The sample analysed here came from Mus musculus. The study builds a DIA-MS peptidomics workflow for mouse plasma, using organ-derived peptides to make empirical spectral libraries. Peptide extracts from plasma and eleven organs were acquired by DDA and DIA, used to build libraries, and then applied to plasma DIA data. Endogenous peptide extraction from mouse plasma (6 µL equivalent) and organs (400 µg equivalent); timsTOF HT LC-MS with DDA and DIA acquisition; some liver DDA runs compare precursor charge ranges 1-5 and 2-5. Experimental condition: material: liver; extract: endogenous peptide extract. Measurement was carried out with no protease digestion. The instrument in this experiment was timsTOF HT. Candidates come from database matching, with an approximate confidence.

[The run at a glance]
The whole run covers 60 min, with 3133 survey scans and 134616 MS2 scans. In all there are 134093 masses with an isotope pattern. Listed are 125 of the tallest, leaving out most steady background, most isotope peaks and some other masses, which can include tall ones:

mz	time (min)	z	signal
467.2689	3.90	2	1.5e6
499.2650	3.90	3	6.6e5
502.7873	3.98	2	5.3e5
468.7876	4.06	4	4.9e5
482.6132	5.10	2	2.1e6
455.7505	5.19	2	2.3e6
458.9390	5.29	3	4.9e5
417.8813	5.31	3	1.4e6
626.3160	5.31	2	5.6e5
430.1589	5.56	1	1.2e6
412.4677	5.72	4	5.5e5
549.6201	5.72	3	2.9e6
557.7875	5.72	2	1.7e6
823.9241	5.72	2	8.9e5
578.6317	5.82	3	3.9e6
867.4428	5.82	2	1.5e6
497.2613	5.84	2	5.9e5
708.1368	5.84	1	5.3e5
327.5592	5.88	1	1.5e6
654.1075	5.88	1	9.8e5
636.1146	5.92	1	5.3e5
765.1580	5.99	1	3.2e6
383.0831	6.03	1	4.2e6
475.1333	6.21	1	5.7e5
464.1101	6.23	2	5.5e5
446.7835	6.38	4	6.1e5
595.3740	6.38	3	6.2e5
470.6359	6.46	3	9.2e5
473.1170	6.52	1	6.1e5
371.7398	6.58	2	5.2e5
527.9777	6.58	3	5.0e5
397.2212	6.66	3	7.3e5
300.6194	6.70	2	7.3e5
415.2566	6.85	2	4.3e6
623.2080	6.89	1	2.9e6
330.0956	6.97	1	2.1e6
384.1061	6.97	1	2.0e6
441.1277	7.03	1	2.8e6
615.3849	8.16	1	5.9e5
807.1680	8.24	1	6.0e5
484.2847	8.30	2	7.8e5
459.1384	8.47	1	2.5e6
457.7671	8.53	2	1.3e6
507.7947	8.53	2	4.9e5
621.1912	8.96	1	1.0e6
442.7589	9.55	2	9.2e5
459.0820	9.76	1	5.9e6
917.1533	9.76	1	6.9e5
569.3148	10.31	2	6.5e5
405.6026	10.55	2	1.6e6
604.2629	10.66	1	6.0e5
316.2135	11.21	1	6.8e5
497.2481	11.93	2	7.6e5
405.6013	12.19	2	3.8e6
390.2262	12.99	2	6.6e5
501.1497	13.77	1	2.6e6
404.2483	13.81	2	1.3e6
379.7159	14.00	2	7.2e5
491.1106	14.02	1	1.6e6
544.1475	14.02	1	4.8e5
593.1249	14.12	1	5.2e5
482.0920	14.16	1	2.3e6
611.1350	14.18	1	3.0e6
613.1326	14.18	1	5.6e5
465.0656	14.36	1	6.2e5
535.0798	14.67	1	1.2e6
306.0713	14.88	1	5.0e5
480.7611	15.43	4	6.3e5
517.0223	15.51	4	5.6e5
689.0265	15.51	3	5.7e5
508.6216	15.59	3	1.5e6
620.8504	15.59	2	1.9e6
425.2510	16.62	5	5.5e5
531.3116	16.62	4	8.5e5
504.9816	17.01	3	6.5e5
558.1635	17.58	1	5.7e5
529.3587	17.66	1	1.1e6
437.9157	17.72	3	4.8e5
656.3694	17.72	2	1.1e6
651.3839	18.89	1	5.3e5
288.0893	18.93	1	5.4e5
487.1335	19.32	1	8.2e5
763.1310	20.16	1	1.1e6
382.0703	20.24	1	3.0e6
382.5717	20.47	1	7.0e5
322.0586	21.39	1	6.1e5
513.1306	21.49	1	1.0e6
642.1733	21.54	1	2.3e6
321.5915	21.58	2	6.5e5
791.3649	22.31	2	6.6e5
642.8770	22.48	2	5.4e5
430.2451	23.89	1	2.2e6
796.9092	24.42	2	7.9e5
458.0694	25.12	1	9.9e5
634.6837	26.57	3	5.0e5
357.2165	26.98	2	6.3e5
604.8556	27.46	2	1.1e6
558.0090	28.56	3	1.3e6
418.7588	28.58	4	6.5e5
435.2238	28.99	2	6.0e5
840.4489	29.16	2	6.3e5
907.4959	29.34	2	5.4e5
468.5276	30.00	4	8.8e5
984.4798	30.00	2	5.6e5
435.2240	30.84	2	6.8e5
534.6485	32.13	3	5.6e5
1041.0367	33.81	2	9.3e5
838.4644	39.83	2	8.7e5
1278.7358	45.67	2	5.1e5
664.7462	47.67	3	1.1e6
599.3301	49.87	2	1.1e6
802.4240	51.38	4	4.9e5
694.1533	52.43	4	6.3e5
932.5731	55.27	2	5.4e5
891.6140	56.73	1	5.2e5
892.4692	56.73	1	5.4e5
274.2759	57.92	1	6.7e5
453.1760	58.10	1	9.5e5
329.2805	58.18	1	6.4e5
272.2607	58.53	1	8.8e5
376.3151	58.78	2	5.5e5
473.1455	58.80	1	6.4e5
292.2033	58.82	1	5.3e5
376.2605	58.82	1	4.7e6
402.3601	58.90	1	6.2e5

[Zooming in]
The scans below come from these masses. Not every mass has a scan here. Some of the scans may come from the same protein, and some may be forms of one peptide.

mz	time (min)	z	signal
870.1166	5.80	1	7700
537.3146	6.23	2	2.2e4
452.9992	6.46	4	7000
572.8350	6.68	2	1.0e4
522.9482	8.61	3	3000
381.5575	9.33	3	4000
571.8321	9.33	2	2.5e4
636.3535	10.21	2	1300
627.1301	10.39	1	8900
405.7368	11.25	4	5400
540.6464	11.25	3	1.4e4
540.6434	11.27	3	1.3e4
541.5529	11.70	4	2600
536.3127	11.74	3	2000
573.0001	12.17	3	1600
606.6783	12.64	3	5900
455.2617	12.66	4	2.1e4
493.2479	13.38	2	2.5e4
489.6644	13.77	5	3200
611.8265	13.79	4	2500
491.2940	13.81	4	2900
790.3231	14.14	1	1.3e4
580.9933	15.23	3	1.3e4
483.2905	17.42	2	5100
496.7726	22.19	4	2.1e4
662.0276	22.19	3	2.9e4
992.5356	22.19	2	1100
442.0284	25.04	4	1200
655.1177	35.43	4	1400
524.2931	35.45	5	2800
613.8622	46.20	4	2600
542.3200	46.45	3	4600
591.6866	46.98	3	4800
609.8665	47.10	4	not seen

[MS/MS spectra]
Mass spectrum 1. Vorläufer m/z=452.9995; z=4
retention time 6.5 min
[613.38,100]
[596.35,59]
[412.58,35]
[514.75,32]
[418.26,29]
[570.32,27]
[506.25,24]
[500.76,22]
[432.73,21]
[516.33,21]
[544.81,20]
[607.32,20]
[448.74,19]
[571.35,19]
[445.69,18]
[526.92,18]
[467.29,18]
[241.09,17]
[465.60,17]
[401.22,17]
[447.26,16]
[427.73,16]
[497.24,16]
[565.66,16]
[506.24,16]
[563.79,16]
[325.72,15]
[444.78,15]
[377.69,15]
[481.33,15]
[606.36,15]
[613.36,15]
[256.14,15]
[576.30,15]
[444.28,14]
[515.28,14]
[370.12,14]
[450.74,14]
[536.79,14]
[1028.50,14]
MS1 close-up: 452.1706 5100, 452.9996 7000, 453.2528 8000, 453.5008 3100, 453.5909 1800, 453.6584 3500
Annotation:
mz,ion
516.33,y4
613.38,y5
1028.50,b8
514.75,b8 2+
596.35,y5-NH3
256.14,b4-H2O 2+
506.24,b8-NH3 2+
448.74,precursor-NH3 4+
481.33,PVRK internal
Putative peptide: EKRDLQEEPAPVRKN (confidence 0.60); another sequence or form (confidence 0.40)
Protein: Leucine-rich PPR motif-containing protein, mitochondrial (Lrpprc, Q6PB66), if the peptide is right

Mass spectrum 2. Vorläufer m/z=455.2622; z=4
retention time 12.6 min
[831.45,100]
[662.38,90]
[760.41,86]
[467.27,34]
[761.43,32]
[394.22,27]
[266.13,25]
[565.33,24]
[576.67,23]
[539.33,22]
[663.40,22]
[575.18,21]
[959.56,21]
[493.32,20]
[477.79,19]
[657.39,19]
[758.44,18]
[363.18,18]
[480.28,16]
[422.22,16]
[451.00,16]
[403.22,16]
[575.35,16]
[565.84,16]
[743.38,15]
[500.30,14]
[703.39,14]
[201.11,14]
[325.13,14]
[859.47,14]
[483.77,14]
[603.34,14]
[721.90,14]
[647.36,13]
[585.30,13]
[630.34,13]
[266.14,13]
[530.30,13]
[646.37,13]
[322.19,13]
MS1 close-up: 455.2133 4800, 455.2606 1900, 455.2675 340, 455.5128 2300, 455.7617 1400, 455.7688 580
Annotation:
mz,ion
646.37,y5
703.39,y6
831.45,y8
959.56,y9
480.28,y9 2+
565.33,y11 2+
662.38,y13 2+
530.30,y16 3+
760.41,b8
859.47,b9
743.38,b8-NH3
451.00,precursor-NH3 4+
266.13,AGH internal
363.18,AGHP internal
394.22,KAGH internal
493.32,PPAVK internal
500.30,MRIV internal
Putative peptide: TKAGHPPAVKAGGMRIVQ (confidence 0.90)
Protein: Death-associated protein 1 (Dap, Q91XC8)

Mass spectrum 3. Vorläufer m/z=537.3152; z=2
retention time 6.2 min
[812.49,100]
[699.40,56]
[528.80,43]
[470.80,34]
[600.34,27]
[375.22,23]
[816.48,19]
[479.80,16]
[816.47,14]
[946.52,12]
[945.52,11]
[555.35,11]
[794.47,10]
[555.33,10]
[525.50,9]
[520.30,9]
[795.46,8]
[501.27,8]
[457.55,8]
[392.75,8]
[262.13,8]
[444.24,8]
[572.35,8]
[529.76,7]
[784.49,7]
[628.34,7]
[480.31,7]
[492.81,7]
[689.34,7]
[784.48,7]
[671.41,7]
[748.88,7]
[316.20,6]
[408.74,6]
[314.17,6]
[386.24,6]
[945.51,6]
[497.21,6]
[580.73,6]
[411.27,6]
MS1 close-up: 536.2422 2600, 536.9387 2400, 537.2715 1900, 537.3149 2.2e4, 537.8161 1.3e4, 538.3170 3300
Annotation:
mz,ion
375.22,y3
816.48,y7
408.74,y7 2+
945.52,y8
386.24,b3
501.27,b4
600.34,b5
699.40,b6
812.49,b7
470.80,b8 2+
555.35,y5-H2O
794.47,b7-H2O
795.46,b7-NH3
671.41,a6
784.49,a7
528.80,precursor-NH3 2+
314.17,DVV internal
946.52,y8 M+1
Putative peptide: KEKDVVIKD (confidence 0.99)
Protein: Leucine-rich PPR motif-containing protein, mitochondrial (Lrpprc, Q6PB66)

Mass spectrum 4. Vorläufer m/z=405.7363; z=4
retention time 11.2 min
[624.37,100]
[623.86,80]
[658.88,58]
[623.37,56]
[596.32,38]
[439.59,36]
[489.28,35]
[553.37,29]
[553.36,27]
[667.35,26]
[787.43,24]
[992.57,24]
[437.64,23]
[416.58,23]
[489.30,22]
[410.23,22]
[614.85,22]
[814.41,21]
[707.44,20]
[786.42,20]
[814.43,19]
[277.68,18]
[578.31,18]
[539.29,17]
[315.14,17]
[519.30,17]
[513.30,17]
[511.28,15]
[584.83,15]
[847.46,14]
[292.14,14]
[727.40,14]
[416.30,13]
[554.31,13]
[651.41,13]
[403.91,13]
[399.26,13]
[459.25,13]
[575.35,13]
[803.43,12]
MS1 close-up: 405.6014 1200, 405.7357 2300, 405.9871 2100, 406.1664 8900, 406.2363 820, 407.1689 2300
Annotation:
mz,ion
416.30,y3
553.36,y4
707.44,y6
992.57,y9
623.37,y11 2+
658.88,y12 2+
439.59,y12 3+
614.85,y11-NH3 2+
539.29,PRPST internal
596.32,PRPSTG internal
623.86,y11 2+ M+1
624.37,y11 2+ M+2
Putative peptide: GVFAPRPSTGPHKLR (confidence 0.90)
Protein: Small ribosomal subunit protein eS4 (Rps4x, P62702)

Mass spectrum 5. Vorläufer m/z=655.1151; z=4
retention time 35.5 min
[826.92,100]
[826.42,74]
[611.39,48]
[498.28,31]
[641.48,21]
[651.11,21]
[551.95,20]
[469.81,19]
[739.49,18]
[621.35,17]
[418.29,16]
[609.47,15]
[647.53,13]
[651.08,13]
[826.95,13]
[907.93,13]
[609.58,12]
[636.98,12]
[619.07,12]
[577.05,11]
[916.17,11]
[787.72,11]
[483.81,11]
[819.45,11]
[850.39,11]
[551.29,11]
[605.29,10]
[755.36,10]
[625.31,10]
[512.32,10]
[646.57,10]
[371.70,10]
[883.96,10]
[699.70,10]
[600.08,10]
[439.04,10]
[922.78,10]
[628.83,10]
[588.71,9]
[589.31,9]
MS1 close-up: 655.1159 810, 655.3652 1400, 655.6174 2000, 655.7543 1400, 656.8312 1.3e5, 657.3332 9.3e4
Annotation:
mz,ion
498.28,y7 2+
826.42,y13 2+
551.29,y13 3+
512.32,b4
611.39,b5
739.49,b6
483.81,b8 2+
826.92,y13 2+ M+1
Putative peptide: (+42.01)-SRLIVKNLPNGMKEERFRQLF (confidence 0.90)
Protein: Probable RNA-binding protein 19 (Rbm19, Q8R3C6)

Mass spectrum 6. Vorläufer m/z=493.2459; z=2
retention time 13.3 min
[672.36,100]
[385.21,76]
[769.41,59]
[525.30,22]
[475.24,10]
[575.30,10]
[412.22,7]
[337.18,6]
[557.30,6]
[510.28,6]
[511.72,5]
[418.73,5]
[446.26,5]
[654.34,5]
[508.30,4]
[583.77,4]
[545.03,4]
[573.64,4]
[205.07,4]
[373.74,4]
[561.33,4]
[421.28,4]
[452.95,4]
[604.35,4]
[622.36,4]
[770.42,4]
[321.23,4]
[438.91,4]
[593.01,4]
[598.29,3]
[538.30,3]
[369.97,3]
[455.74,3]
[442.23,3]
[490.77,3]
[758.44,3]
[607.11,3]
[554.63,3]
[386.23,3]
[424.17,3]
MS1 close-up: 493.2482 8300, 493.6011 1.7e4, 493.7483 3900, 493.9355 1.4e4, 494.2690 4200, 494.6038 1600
Annotation:
mz,ion
446.26,y4
575.30,y5
672.36,y6
769.41,y7
385.21,y7 2+
557.30,y5-H2O
654.34,y6-H2O
525.30,PEGKL internal
622.36,PPEGKL internal
Putative peptide: (+42.01)-SSPPEGKLE (confidence 0.99)
Protein: Death-associated protein 1 (Dap, Q91XC8)

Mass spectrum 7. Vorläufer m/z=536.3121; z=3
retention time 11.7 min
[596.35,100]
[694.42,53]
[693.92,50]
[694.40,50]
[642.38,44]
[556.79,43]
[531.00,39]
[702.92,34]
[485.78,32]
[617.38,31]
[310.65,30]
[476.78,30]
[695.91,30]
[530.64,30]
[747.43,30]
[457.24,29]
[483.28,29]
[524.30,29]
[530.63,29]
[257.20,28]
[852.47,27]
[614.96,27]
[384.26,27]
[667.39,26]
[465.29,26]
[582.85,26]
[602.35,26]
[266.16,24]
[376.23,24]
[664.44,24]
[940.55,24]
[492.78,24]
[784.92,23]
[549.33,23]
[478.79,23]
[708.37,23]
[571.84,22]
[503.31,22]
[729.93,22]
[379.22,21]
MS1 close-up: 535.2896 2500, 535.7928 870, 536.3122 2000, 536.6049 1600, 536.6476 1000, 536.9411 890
Annotation:
mz,ion
596.35,y5
667.39,y6
852.47,y8
483.28,y9 2+
642.38,b5
940.55,b8
702.92,b12 2+
729.93,y13-NH3 2+
693.92,b12-H2O 2+
694.40,b12-NH3 2+
530.63,precursor-NH3 3+
465.29,AKKH internal
694.42,b12-H2O 2+ M+1
Putative peptide: MLRQILGQAKKHPS (confidence 0.90)
Protein: Cytochrome c oxidase subunit NDUFA4 (Ndufa4, Q62425)

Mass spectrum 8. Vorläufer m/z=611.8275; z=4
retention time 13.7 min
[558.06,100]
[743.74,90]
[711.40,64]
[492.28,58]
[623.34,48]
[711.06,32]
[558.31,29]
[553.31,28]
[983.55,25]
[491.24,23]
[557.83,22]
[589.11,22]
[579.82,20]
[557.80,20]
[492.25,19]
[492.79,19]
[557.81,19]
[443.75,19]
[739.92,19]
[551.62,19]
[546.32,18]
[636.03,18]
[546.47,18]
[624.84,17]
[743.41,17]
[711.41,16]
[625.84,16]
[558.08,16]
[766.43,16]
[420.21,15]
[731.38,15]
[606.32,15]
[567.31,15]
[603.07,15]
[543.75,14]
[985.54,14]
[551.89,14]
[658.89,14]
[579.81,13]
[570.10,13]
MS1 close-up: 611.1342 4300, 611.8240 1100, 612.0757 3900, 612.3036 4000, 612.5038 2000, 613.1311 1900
Annotation:
mz,ion
420.21,y4
491.24,y5
443.75,y9 2+
983.55,y10
492.28,y10 2+
624.84,y13 2+
711.06,y21 3+
743.41,y22 3+
557.80,y22 4+
731.38,b14 2+
711.40,y21 3+ M+1
Putative peptide: (+42.01)-SSPPEGKLETKAGHPPAVKAGGMR (confidence 0.90)
Protein: Death-associated protein 1 (Dap, Q91XC8)

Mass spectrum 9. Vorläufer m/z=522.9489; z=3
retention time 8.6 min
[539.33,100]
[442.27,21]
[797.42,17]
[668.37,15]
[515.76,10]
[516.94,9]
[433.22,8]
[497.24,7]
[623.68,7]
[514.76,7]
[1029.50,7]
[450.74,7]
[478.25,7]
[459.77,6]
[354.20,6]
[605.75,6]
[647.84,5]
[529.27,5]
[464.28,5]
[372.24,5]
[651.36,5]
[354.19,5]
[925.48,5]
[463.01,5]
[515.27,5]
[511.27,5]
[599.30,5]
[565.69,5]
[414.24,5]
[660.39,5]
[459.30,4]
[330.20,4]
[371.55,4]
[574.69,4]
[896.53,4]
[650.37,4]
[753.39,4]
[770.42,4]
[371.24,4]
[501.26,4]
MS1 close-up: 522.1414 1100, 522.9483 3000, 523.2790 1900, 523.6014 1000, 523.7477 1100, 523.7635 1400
Annotation:
mz,ion
371.24,y3
442.27,y4
539.33,y5
668.37,y6
797.42,y7
925.48,y8
414.24,b3
529.27,b4
770.42,b6
514.76,b8 2+
650.37,y6-H2O
511.27,b4-H2O
753.39,b6-NH3
516.94,precursor-H2O 3+
Putative peptide: EKRDLQEEPAPVR (confidence 0.99)
Protein: Leucine-rich PPR motif-containing protein, mitochondrial (Lrpprc, Q6PB66)

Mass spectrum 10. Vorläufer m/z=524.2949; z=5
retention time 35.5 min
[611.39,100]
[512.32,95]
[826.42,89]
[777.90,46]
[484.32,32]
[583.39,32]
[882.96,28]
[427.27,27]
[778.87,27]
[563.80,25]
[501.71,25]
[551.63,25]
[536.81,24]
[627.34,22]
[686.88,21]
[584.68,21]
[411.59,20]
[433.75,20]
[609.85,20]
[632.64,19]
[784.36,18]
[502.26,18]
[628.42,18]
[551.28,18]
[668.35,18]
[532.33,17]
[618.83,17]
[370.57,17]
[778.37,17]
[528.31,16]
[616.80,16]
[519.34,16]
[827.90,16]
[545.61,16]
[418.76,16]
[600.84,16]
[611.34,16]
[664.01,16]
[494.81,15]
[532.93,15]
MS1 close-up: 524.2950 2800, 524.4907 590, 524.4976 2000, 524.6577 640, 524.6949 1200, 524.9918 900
Same neutral mass as scan 5, in a different charge state and at about the same time. The peaks in common include that scan's b4, b5, y13 2+ and y13 3+.
Annotation:
mz,ion
433.75,y6 2+
777.90,y12 2+
826.42,y13 2+
551.28,y13 3+
882.96,y14 2+
512.32,b4
611.39,b5
427.27,b7 2+
532.33,b9 2+
418.76,b7-NH3 2+
583.39,a5
Putative peptide: (+42.01)-SRLIVKNLPNGMKEERFRQLF (confidence 0.90)
Protein: Probable RNA-binding protein 19 (Rbm19, Q8R3C6)

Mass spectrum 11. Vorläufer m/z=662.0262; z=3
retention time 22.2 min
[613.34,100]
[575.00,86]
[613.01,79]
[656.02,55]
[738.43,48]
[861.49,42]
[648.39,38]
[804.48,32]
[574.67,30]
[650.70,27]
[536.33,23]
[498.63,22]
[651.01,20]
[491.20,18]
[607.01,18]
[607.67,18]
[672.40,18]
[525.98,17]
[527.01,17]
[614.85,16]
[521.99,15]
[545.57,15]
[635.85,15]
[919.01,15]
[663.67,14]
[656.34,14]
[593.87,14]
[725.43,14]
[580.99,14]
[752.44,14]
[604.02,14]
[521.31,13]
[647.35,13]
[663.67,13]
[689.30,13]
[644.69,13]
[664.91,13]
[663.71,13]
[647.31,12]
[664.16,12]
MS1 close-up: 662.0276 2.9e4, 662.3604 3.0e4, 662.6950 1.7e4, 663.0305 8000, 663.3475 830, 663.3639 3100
Annotation:
mz,ion
491.20,y4
689.30,y6
580.99,y15 3+
648.39,b11 2+
861.49,b15 2+
919.01,b16 2+
738.43,b13-H2O 2+
656.02,precursor-H2O 3+
Putative peptide: WGQIRRGVTIKPTIDDE (confidence 0.90)
Protein: Eukaryotic translation initiation factor 2 subunit 3, Y-linked (Eif2s3y, Q9Z0N2)

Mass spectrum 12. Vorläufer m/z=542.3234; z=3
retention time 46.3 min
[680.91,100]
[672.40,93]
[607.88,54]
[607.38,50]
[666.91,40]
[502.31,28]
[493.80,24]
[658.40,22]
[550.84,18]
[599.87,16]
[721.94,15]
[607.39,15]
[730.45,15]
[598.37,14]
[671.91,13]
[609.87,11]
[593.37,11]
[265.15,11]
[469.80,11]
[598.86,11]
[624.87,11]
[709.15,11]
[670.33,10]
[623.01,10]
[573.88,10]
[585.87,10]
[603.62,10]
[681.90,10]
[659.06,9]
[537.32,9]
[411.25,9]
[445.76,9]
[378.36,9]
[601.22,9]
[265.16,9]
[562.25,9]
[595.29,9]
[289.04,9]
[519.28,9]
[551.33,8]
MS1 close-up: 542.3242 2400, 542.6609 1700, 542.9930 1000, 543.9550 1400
Annotation:
mz,ion
265.15,y2
445.76,b8 2+
502.31,b9 2+
550.84,b10 2+
607.38,b11 2+
680.91,b12 2+
730.45,b13 2+
672.40,b6-H2O
493.80,b9-NH3 2+
598.37,b11-H2O 2+
598.86,b11-NH3 2+
671.91,b12-H2O 2+
721.94,b13-NH3 2+
607.88,b11 2+ M+1
Putative peptide: QAKKHPSLIPLFVF (confidence 0.90)
Protein: Cytochrome c oxidase subunit NDUFA4 (Ndufa4, Q62425)

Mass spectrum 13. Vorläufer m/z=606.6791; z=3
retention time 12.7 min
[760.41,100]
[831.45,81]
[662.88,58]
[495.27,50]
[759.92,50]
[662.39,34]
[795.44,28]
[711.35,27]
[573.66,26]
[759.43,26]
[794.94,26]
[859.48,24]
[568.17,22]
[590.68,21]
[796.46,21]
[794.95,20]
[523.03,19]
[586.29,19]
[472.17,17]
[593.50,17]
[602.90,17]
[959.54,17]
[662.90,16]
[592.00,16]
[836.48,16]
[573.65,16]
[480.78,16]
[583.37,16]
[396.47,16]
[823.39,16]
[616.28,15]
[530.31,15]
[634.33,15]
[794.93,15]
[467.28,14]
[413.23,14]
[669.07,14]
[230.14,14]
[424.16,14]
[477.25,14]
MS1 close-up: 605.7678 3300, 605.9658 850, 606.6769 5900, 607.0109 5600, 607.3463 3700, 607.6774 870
The same neutral mass as scan 2, at another charge and at about the same time. The peaks in common include that scan's b8, b9, y8, y9 and y13 2+.
Annotation:
mz,ion
831.45,y8
959.54,y9
662.39,y13 2+
759.43,y15 2+
794.94,y16 2+
495.27,b5
760.41,b8
859.48,b9
836.48,b17 2+
477.25,b5-H2O
467.28,a5
795.44,y16 2+ M+1
Putative peptide: TKAGHPPAVKAGGMRIVQ (confidence 0.90)
Protein: Death-associated protein 1 (Dap, Q91XC8)

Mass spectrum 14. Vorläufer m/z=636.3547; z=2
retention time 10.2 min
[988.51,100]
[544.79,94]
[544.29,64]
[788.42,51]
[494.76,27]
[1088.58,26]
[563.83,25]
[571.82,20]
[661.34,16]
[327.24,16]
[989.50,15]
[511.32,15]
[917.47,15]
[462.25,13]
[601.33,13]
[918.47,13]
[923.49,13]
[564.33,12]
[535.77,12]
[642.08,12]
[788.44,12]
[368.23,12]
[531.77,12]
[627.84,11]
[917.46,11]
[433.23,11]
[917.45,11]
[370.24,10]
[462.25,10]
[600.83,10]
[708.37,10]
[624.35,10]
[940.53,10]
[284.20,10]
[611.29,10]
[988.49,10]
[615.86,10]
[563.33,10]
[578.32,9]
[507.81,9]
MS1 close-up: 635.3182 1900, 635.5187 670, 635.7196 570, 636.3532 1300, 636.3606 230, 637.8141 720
Annotation:
mz,ion
788.42,y6
917.47,y7
988.51,y8
494.76,y8 2+
544.29,y9 2+
600.83,y10 2+
284.20,b3
535.77,y9-NH3 2+
627.84,precursor-NH3 2+
601.33,y10 2+ M+1
Putative peptide: AIVAEKRDLQE (confidence 0.99)
Protein: Leucine-rich PPR motif-containing protein, mitochondrial (Lrpprc, Q6PB66)

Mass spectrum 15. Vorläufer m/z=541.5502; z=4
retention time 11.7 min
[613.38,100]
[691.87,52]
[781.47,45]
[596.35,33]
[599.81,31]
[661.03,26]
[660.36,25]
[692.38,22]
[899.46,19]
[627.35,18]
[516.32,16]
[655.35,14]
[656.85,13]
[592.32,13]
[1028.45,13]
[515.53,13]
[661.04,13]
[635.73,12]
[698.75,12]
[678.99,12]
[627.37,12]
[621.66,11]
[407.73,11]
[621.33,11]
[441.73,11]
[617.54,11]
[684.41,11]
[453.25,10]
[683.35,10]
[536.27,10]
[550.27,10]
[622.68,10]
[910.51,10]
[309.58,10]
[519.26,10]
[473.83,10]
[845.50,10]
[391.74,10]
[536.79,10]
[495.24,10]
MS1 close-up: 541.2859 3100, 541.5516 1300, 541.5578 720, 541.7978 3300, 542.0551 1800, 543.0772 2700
Annotation:
mz,ion
516.32,y4
613.38,y5
684.41,y6
781.47,y7
910.51,y8
660.36,y17 3+
627.35,b11 2+
691.87,b12 2+
596.35,y5-NH3
683.35,b12-NH3 2+
Putative peptide: AIVAEKRDLQEEPAPVRKN (confidence 0.90)
Protein: Leucine-rich PPR motif-containing protein, mitochondrial (Lrpprc, Q6PB66)

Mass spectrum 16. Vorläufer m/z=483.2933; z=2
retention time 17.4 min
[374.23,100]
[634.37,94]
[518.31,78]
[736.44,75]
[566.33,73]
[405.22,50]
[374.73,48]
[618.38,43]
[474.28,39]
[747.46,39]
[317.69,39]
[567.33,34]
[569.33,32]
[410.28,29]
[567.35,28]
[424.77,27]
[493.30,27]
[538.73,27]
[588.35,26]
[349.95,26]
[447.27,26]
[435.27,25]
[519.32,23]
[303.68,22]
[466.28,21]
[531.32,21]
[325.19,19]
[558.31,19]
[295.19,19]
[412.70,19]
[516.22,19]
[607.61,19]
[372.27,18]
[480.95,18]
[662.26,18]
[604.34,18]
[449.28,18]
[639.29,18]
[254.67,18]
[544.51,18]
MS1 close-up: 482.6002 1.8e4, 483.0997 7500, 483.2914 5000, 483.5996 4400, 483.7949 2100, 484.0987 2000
Annotation:
mz,ion
566.33,y5
736.44,y7
634.37,b6
317.69,b6 2+
747.46,b7
374.23,b7 2+
405.22,GIPH internal
Putative peptide: TKGIPHLVT (confidence 0.98)
Protein: Small ribosomal subunit protein eS4 (Rps4x, P62702)

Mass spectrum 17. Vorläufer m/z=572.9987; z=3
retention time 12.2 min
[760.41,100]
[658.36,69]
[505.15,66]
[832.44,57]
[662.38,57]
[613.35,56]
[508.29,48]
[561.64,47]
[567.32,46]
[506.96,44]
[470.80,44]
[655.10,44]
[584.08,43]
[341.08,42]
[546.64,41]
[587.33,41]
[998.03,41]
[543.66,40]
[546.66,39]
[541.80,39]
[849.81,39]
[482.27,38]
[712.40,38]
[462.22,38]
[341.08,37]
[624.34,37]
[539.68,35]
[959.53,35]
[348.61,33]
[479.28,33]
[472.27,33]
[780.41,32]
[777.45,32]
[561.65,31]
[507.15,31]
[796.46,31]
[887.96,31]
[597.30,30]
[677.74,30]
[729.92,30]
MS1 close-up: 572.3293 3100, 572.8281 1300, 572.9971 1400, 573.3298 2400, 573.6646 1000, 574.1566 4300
Annotation:
mz,ion
760.41,y7
959.53,y9
662.38,y13 2+
479.28,b10 2+
777.45,b16-NH3 2+
567.32,precursor-NH3 3+
Putative peptide: KAGHPPAVKAGGMRIVQ (confidence 0.60); another sequence or form (confidence 0.40)
Protein: Death-associated protein 1 (Dap, Q91XC8), if the peptide is right

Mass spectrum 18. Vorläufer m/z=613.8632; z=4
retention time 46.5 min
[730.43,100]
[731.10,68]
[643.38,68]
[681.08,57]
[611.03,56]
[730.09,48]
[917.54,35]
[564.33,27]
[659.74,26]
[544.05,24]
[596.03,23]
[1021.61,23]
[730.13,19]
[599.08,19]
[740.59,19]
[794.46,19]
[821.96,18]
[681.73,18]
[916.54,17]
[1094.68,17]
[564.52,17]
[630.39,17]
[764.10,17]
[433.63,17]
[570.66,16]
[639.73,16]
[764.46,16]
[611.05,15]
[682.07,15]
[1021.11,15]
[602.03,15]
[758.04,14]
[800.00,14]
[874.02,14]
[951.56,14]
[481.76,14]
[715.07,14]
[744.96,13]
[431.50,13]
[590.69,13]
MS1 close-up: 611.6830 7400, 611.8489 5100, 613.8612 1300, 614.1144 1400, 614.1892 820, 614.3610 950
Annotation:
mz,ion
611.03,b16 3+
643.38,b17 3+
1021.11,b18 2+
681.08,b18 3+
917.54,y8-H2O
1021.61,b18 2+ M+1
Putative peptide: M(+15.99)LRQILGQAKKHPSLIPLFVF (confidence 0.60); another sequence or form (confidence 0.40)
Protein: Cytochrome c oxidase subunit NDUFA4 (Ndufa4, Q62425), if the peptide is right

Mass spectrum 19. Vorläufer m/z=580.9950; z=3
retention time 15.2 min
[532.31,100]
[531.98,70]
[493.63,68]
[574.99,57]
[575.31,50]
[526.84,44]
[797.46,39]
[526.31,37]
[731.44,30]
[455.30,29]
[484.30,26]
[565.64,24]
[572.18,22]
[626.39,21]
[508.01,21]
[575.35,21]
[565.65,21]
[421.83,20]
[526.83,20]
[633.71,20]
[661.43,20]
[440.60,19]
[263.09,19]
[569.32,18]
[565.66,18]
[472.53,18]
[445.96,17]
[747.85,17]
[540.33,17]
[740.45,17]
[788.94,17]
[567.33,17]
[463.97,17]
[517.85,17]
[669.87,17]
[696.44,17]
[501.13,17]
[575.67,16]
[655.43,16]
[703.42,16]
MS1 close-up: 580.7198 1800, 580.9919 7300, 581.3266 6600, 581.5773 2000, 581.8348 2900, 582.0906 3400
Annotation:
mz,ion
526.84,b9 2+
797.46,b14 2+
731.44,b13-NH3 2+
788.94,b14-NH3 2+
574.99,precursor-H2O 3+
575.31,precursor-NH3 3+
Putative peptide: QIRRGVTIKPTIDDE (confidence 0.60); another sequence or form (confidence 0.40)
Protein: Eukaryotic translation initiation factor 2 subunit 3, Y-linked (Eif2s3y, Q9Z0N2), if the peptide is right

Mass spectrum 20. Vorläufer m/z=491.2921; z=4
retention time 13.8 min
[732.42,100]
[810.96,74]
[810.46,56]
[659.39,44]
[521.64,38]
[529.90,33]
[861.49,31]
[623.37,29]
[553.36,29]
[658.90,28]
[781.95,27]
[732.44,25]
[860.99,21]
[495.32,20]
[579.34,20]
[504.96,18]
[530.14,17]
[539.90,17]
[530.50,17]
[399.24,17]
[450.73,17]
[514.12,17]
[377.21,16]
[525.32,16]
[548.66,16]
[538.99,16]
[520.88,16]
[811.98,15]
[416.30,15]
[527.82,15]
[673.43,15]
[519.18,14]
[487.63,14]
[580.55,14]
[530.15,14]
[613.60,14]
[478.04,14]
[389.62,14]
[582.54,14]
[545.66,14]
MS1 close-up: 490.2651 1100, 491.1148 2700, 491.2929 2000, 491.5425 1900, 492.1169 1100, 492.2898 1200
Relative to scan 4, this peptide measures about 342.22 Da heavier. The peaks in common include that scan's y3, y4 and y11 2+.
Annotation:
mz,ion
416.30,y3
553.36,y4
623.37,y11 2+
732.42,y13 2+
781.95,y14 2+
521.64,y14 3+
810.46,y15 2+
860.99,y16 2+
525.32,b10-H2O 2+
810.96,y15 2+ M+1
861.49,y16 2+ M+1
Putative peptide: KLTGVFAPRPSTGPHKLR (confidence 0.90)
Protein: Small ribosomal subunit protein eS4 (Rps4x, P62702)

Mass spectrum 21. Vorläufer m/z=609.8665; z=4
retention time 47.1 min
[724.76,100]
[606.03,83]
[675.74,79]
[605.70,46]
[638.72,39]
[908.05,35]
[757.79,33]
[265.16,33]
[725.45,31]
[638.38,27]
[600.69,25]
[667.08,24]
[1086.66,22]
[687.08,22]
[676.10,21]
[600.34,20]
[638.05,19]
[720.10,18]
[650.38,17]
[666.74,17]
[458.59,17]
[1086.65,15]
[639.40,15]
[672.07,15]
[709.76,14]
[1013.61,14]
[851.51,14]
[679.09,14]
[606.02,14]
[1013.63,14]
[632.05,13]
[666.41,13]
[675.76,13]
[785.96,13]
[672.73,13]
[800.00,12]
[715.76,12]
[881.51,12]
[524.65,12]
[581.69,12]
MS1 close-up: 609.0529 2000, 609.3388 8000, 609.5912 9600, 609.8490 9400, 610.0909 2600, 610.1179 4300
Against scan 12, this peptide measures about 811.49 Da heavier. Shared peaks include that scan's y2. Moved by the same mass, divided by the ion's charge: that scan's b8 2+ to 851.51 (b15 2+ here), b9 2+ to 908.05 (b16 2+ here), b12 2+ to 1086.65 (b19 2+ here).
Annotation:
mz,ion
265.16,y2
851.51,b15 2+
908.05,b16 2+
605.70,b16 3+
638.05,b17 3+
675.74,b18 3+
1086.65,b19 2+
724.76,b19 3+
757.79,b20 3+
785.96,b14-H2O 2+
606.03,b16 3+ M+1
Putative peptide: MLRQILGQAKKHPSLIPLFVF (confidence 0.90)
Protein: Cytochrome c oxidase subunit NDUFA4 (Ndufa4, Q62425)

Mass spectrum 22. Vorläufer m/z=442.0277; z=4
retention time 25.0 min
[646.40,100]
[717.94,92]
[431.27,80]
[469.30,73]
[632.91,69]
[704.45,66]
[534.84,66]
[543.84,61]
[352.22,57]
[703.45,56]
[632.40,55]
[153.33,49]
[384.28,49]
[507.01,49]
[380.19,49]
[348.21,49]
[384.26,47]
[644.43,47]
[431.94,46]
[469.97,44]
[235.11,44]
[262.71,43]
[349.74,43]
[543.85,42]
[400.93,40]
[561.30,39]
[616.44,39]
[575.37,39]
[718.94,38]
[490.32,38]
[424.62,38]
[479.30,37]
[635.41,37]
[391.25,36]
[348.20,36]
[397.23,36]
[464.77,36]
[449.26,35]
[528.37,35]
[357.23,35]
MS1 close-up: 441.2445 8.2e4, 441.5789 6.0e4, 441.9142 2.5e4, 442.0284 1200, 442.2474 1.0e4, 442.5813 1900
Annotation:
mz,ion
384.28,b3
644.43,b5
543.85,b10 2+
534.84,b10-H2O 2+
Putative peptide: VRKIFVGTKGIPHLVT (confidence 0.60); another sequence or form (confidence 0.40)
Protein: Small ribosomal subunit protein eS4 (Rps4x, P62702), if the peptide is right

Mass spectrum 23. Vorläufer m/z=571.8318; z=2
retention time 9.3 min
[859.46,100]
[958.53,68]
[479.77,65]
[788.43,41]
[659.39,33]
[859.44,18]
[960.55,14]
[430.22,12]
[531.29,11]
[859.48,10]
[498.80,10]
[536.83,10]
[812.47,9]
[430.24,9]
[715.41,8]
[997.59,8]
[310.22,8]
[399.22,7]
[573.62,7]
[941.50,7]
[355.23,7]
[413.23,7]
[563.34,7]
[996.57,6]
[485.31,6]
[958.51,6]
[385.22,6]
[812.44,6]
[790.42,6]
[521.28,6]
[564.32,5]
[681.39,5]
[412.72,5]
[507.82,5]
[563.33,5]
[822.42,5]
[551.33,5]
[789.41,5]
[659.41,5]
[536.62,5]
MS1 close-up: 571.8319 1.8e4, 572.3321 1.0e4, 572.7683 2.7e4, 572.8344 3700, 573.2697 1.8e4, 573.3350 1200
Against scan 14, this peptide measures about 129.05 Da lighter. Shifted by that mass, divided by the ion's charge: that scan's y6 to 659.39 (y5 here), y7 to 788.43 (y6 here), y8 to 859.46 (y7 here), y8 2+ to 430.24 (y7 2+ here), y9 2+ to 479.77 (y8 2+ here).
Annotation:
mz,ion
531.29,y4
659.39,y5
788.43,y6
859.46,y7
430.24,y7 2+
958.53,y8
479.77,y8 2+
355.23,b4
498.80,b9 2+
941.50,y8-NH3
385.22,RDL internal
Putative peptide: AIVAEKRDLQ (confidence 0.99)
Protein: Leucine-rich PPR motif-containing protein, mitochondrial (Lrpprc, Q6PB66)

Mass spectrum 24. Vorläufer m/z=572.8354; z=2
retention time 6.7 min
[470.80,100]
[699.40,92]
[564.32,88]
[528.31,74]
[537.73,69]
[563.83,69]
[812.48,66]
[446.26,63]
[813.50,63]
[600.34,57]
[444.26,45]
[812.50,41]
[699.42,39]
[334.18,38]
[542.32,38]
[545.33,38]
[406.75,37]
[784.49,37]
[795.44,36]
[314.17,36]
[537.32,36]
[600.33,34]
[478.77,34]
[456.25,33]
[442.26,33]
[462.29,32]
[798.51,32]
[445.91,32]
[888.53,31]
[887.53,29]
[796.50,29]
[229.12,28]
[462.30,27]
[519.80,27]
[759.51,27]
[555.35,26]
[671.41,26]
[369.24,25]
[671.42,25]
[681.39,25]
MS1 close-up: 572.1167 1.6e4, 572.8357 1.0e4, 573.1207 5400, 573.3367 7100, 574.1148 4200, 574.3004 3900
Against scan 3, this peptide measures about 71.04 Da heavier. Recurring here: that scan's b5, b6, b7 and b8 2+. Moved by the same mass, divided by the ion's charge: that scan's y3 to 446.26 (y4 here), y7 to 887.53 (y8 here), y7 2+ to 444.26 (y8 2+ here).
Annotation:
mz,ion
446.26,y4
545.33,y5
887.53,y8
444.26,y8 2+
600.33,b5
699.40,b6
812.48,b7
406.75,b7 2+
470.80,b8 2+
528.31,b9 2+
681.39,b6-H2O
462.29,b8-NH3 2+
519.80,b9-NH3 2+
671.42,a6
784.49,a7
563.83,precursor-H2O 2+
564.32,precursor-NH3 2+
888.53,y8 M+1
Putative peptide: KEKDVVIKDA (confidence 0.99)
Protein: Leucine-rich PPR motif-containing protein, mitochondrial (Lrpprc, Q6PB66)

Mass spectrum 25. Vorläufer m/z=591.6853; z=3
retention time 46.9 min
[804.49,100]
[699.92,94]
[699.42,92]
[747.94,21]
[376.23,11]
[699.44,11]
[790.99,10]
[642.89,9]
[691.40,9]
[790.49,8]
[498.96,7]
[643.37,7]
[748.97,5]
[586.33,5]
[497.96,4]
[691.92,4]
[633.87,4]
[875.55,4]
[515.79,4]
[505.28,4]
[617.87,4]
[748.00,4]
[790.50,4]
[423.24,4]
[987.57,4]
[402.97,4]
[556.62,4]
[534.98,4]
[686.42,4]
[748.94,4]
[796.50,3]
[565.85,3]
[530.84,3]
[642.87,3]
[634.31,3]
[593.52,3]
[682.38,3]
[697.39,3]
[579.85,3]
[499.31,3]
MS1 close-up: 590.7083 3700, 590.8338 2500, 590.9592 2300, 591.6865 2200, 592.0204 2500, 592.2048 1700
Annotation:
mz,ion
376.23,y3
987.57,b9
586.33,b11 2+
642.87,b12 2+
699.42,b13 2+
747.94,b14 2+
804.49,b15 2+
505.28,b5-H2O
633.87,b12-H2O 2+
699.92,b13 2+ M+1
Putative peptide: (-17.03)-QILGQAKKHPSLIPLF (confidence 0.90)
Protein: Cytochrome c oxidase subunit NDUFA4 (Ndufa4, Q62425)

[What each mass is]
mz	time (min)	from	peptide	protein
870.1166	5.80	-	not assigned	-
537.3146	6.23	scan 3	KEKDVVIKD	Lrpprc
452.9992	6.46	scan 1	EKRDLQEEPAPVRKN (uncertain)	Lrpprc, if the peptide is right
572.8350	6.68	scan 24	KEKDVVIKDA	Lrpprc
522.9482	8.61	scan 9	EKRDLQEEPAPVR	Lrpprc
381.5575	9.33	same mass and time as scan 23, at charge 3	AIVAEKRDLQ	Lrpprc
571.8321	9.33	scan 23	AIVAEKRDLQ	Lrpprc
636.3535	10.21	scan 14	AIVAEKRDLQE	Lrpprc
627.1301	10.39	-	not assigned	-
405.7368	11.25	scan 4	GVFAPRPSTGPHKLR	Rps4x
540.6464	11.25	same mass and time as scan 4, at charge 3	GVFAPRPSTGPHKLR	Rps4x
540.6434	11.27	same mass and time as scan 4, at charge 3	GVFAPRPSTGPHKLR	Rps4x
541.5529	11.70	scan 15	AIVAEKRDLQEEPAPVRKN	Lrpprc
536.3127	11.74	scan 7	MLRQILGQAKKHPS	Ndufa4
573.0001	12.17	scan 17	KAGHPPAVKAGGMRIVQ (uncertain)	Dap, if the peptide is right
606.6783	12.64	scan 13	TKAGHPPAVKAGGMRIVQ	Dap
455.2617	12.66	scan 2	TKAGHPPAVKAGGMRIVQ	Dap
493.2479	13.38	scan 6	(+42.01)-SSPPEGKLE	Dap
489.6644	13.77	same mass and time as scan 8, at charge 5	(+42.01)-SSPPEGKLETKAGHPPAVKAGGMR	Dap
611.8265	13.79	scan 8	(+42.01)-SSPPEGKLETKAGHPPAVKAGGMR	Dap
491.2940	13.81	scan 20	KLTGVFAPRPSTGPHKLR	Rps4x
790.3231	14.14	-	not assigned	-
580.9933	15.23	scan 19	QIRRGVTIKPTIDDE (uncertain)	Eif2s3y, if the peptide is right
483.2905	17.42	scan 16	TKGIPHLVT	Rps4x
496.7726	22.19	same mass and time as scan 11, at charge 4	WGQIRRGVTIKPTIDDE	Eif2s3y
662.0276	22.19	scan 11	WGQIRRGVTIKPTIDDE	Eif2s3y
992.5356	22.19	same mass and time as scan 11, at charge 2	WGQIRRGVTIKPTIDDE	Eif2s3y
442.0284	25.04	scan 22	VRKIFVGTKGIPHLVT (uncertain)	Rps4x, if the peptide is right
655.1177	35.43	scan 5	(+42.01)-SRLIVKNLPNGMKEERFRQLF	Rbm19
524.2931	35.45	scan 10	(+42.01)-SRLIVKNLPNGMKEERFRQLF	Rbm19
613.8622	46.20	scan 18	M(+15.99)LRQILGQAKKHPSLIPLFVF (uncertain)	Ndufa4, if the peptide is right
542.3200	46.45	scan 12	QAKKHPSLIPLFVF	Ndufa4
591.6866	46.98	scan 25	(-17.03)-QILGQAKKHPSLIPLF	Ndufa4
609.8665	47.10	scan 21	MLRQILGQAKKHPSLIPLFVF	Ndufa4

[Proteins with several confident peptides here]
- Scans 2, 6, 8 and 13: 3 peptides of Death-associated protein 1 (Dap, Q91XC8). These scans cover residues 2-28 of its 102 residues. Scan 17 may belong here too.
- Scans 3, 9, 14, 15, 23 and 24: 6 peptides of Leucine-rich PPR motif-containing protein, mitochondrial (Lrpprc, Q6PB66). These scans cover residues 60-78 and 774-783 of its 1392 residues. Scan 1 may belong here too.
- Scans 4, 16 and 20: 3 peptides of Small ribosomal subunit protein eS4 (Rps4x, P62702). These scans cover residues 22-39 and 133-141 of its 263 residues. Scan 22 may belong here too.
- Scans 7, 12, 21 and 25: 4 peptides of Cytochrome c oxidase subunit NDUFA4 (Ndufa4, Q62425). These scans cover residues 1-21 of its 82 residues. Scan 18 may belong here too.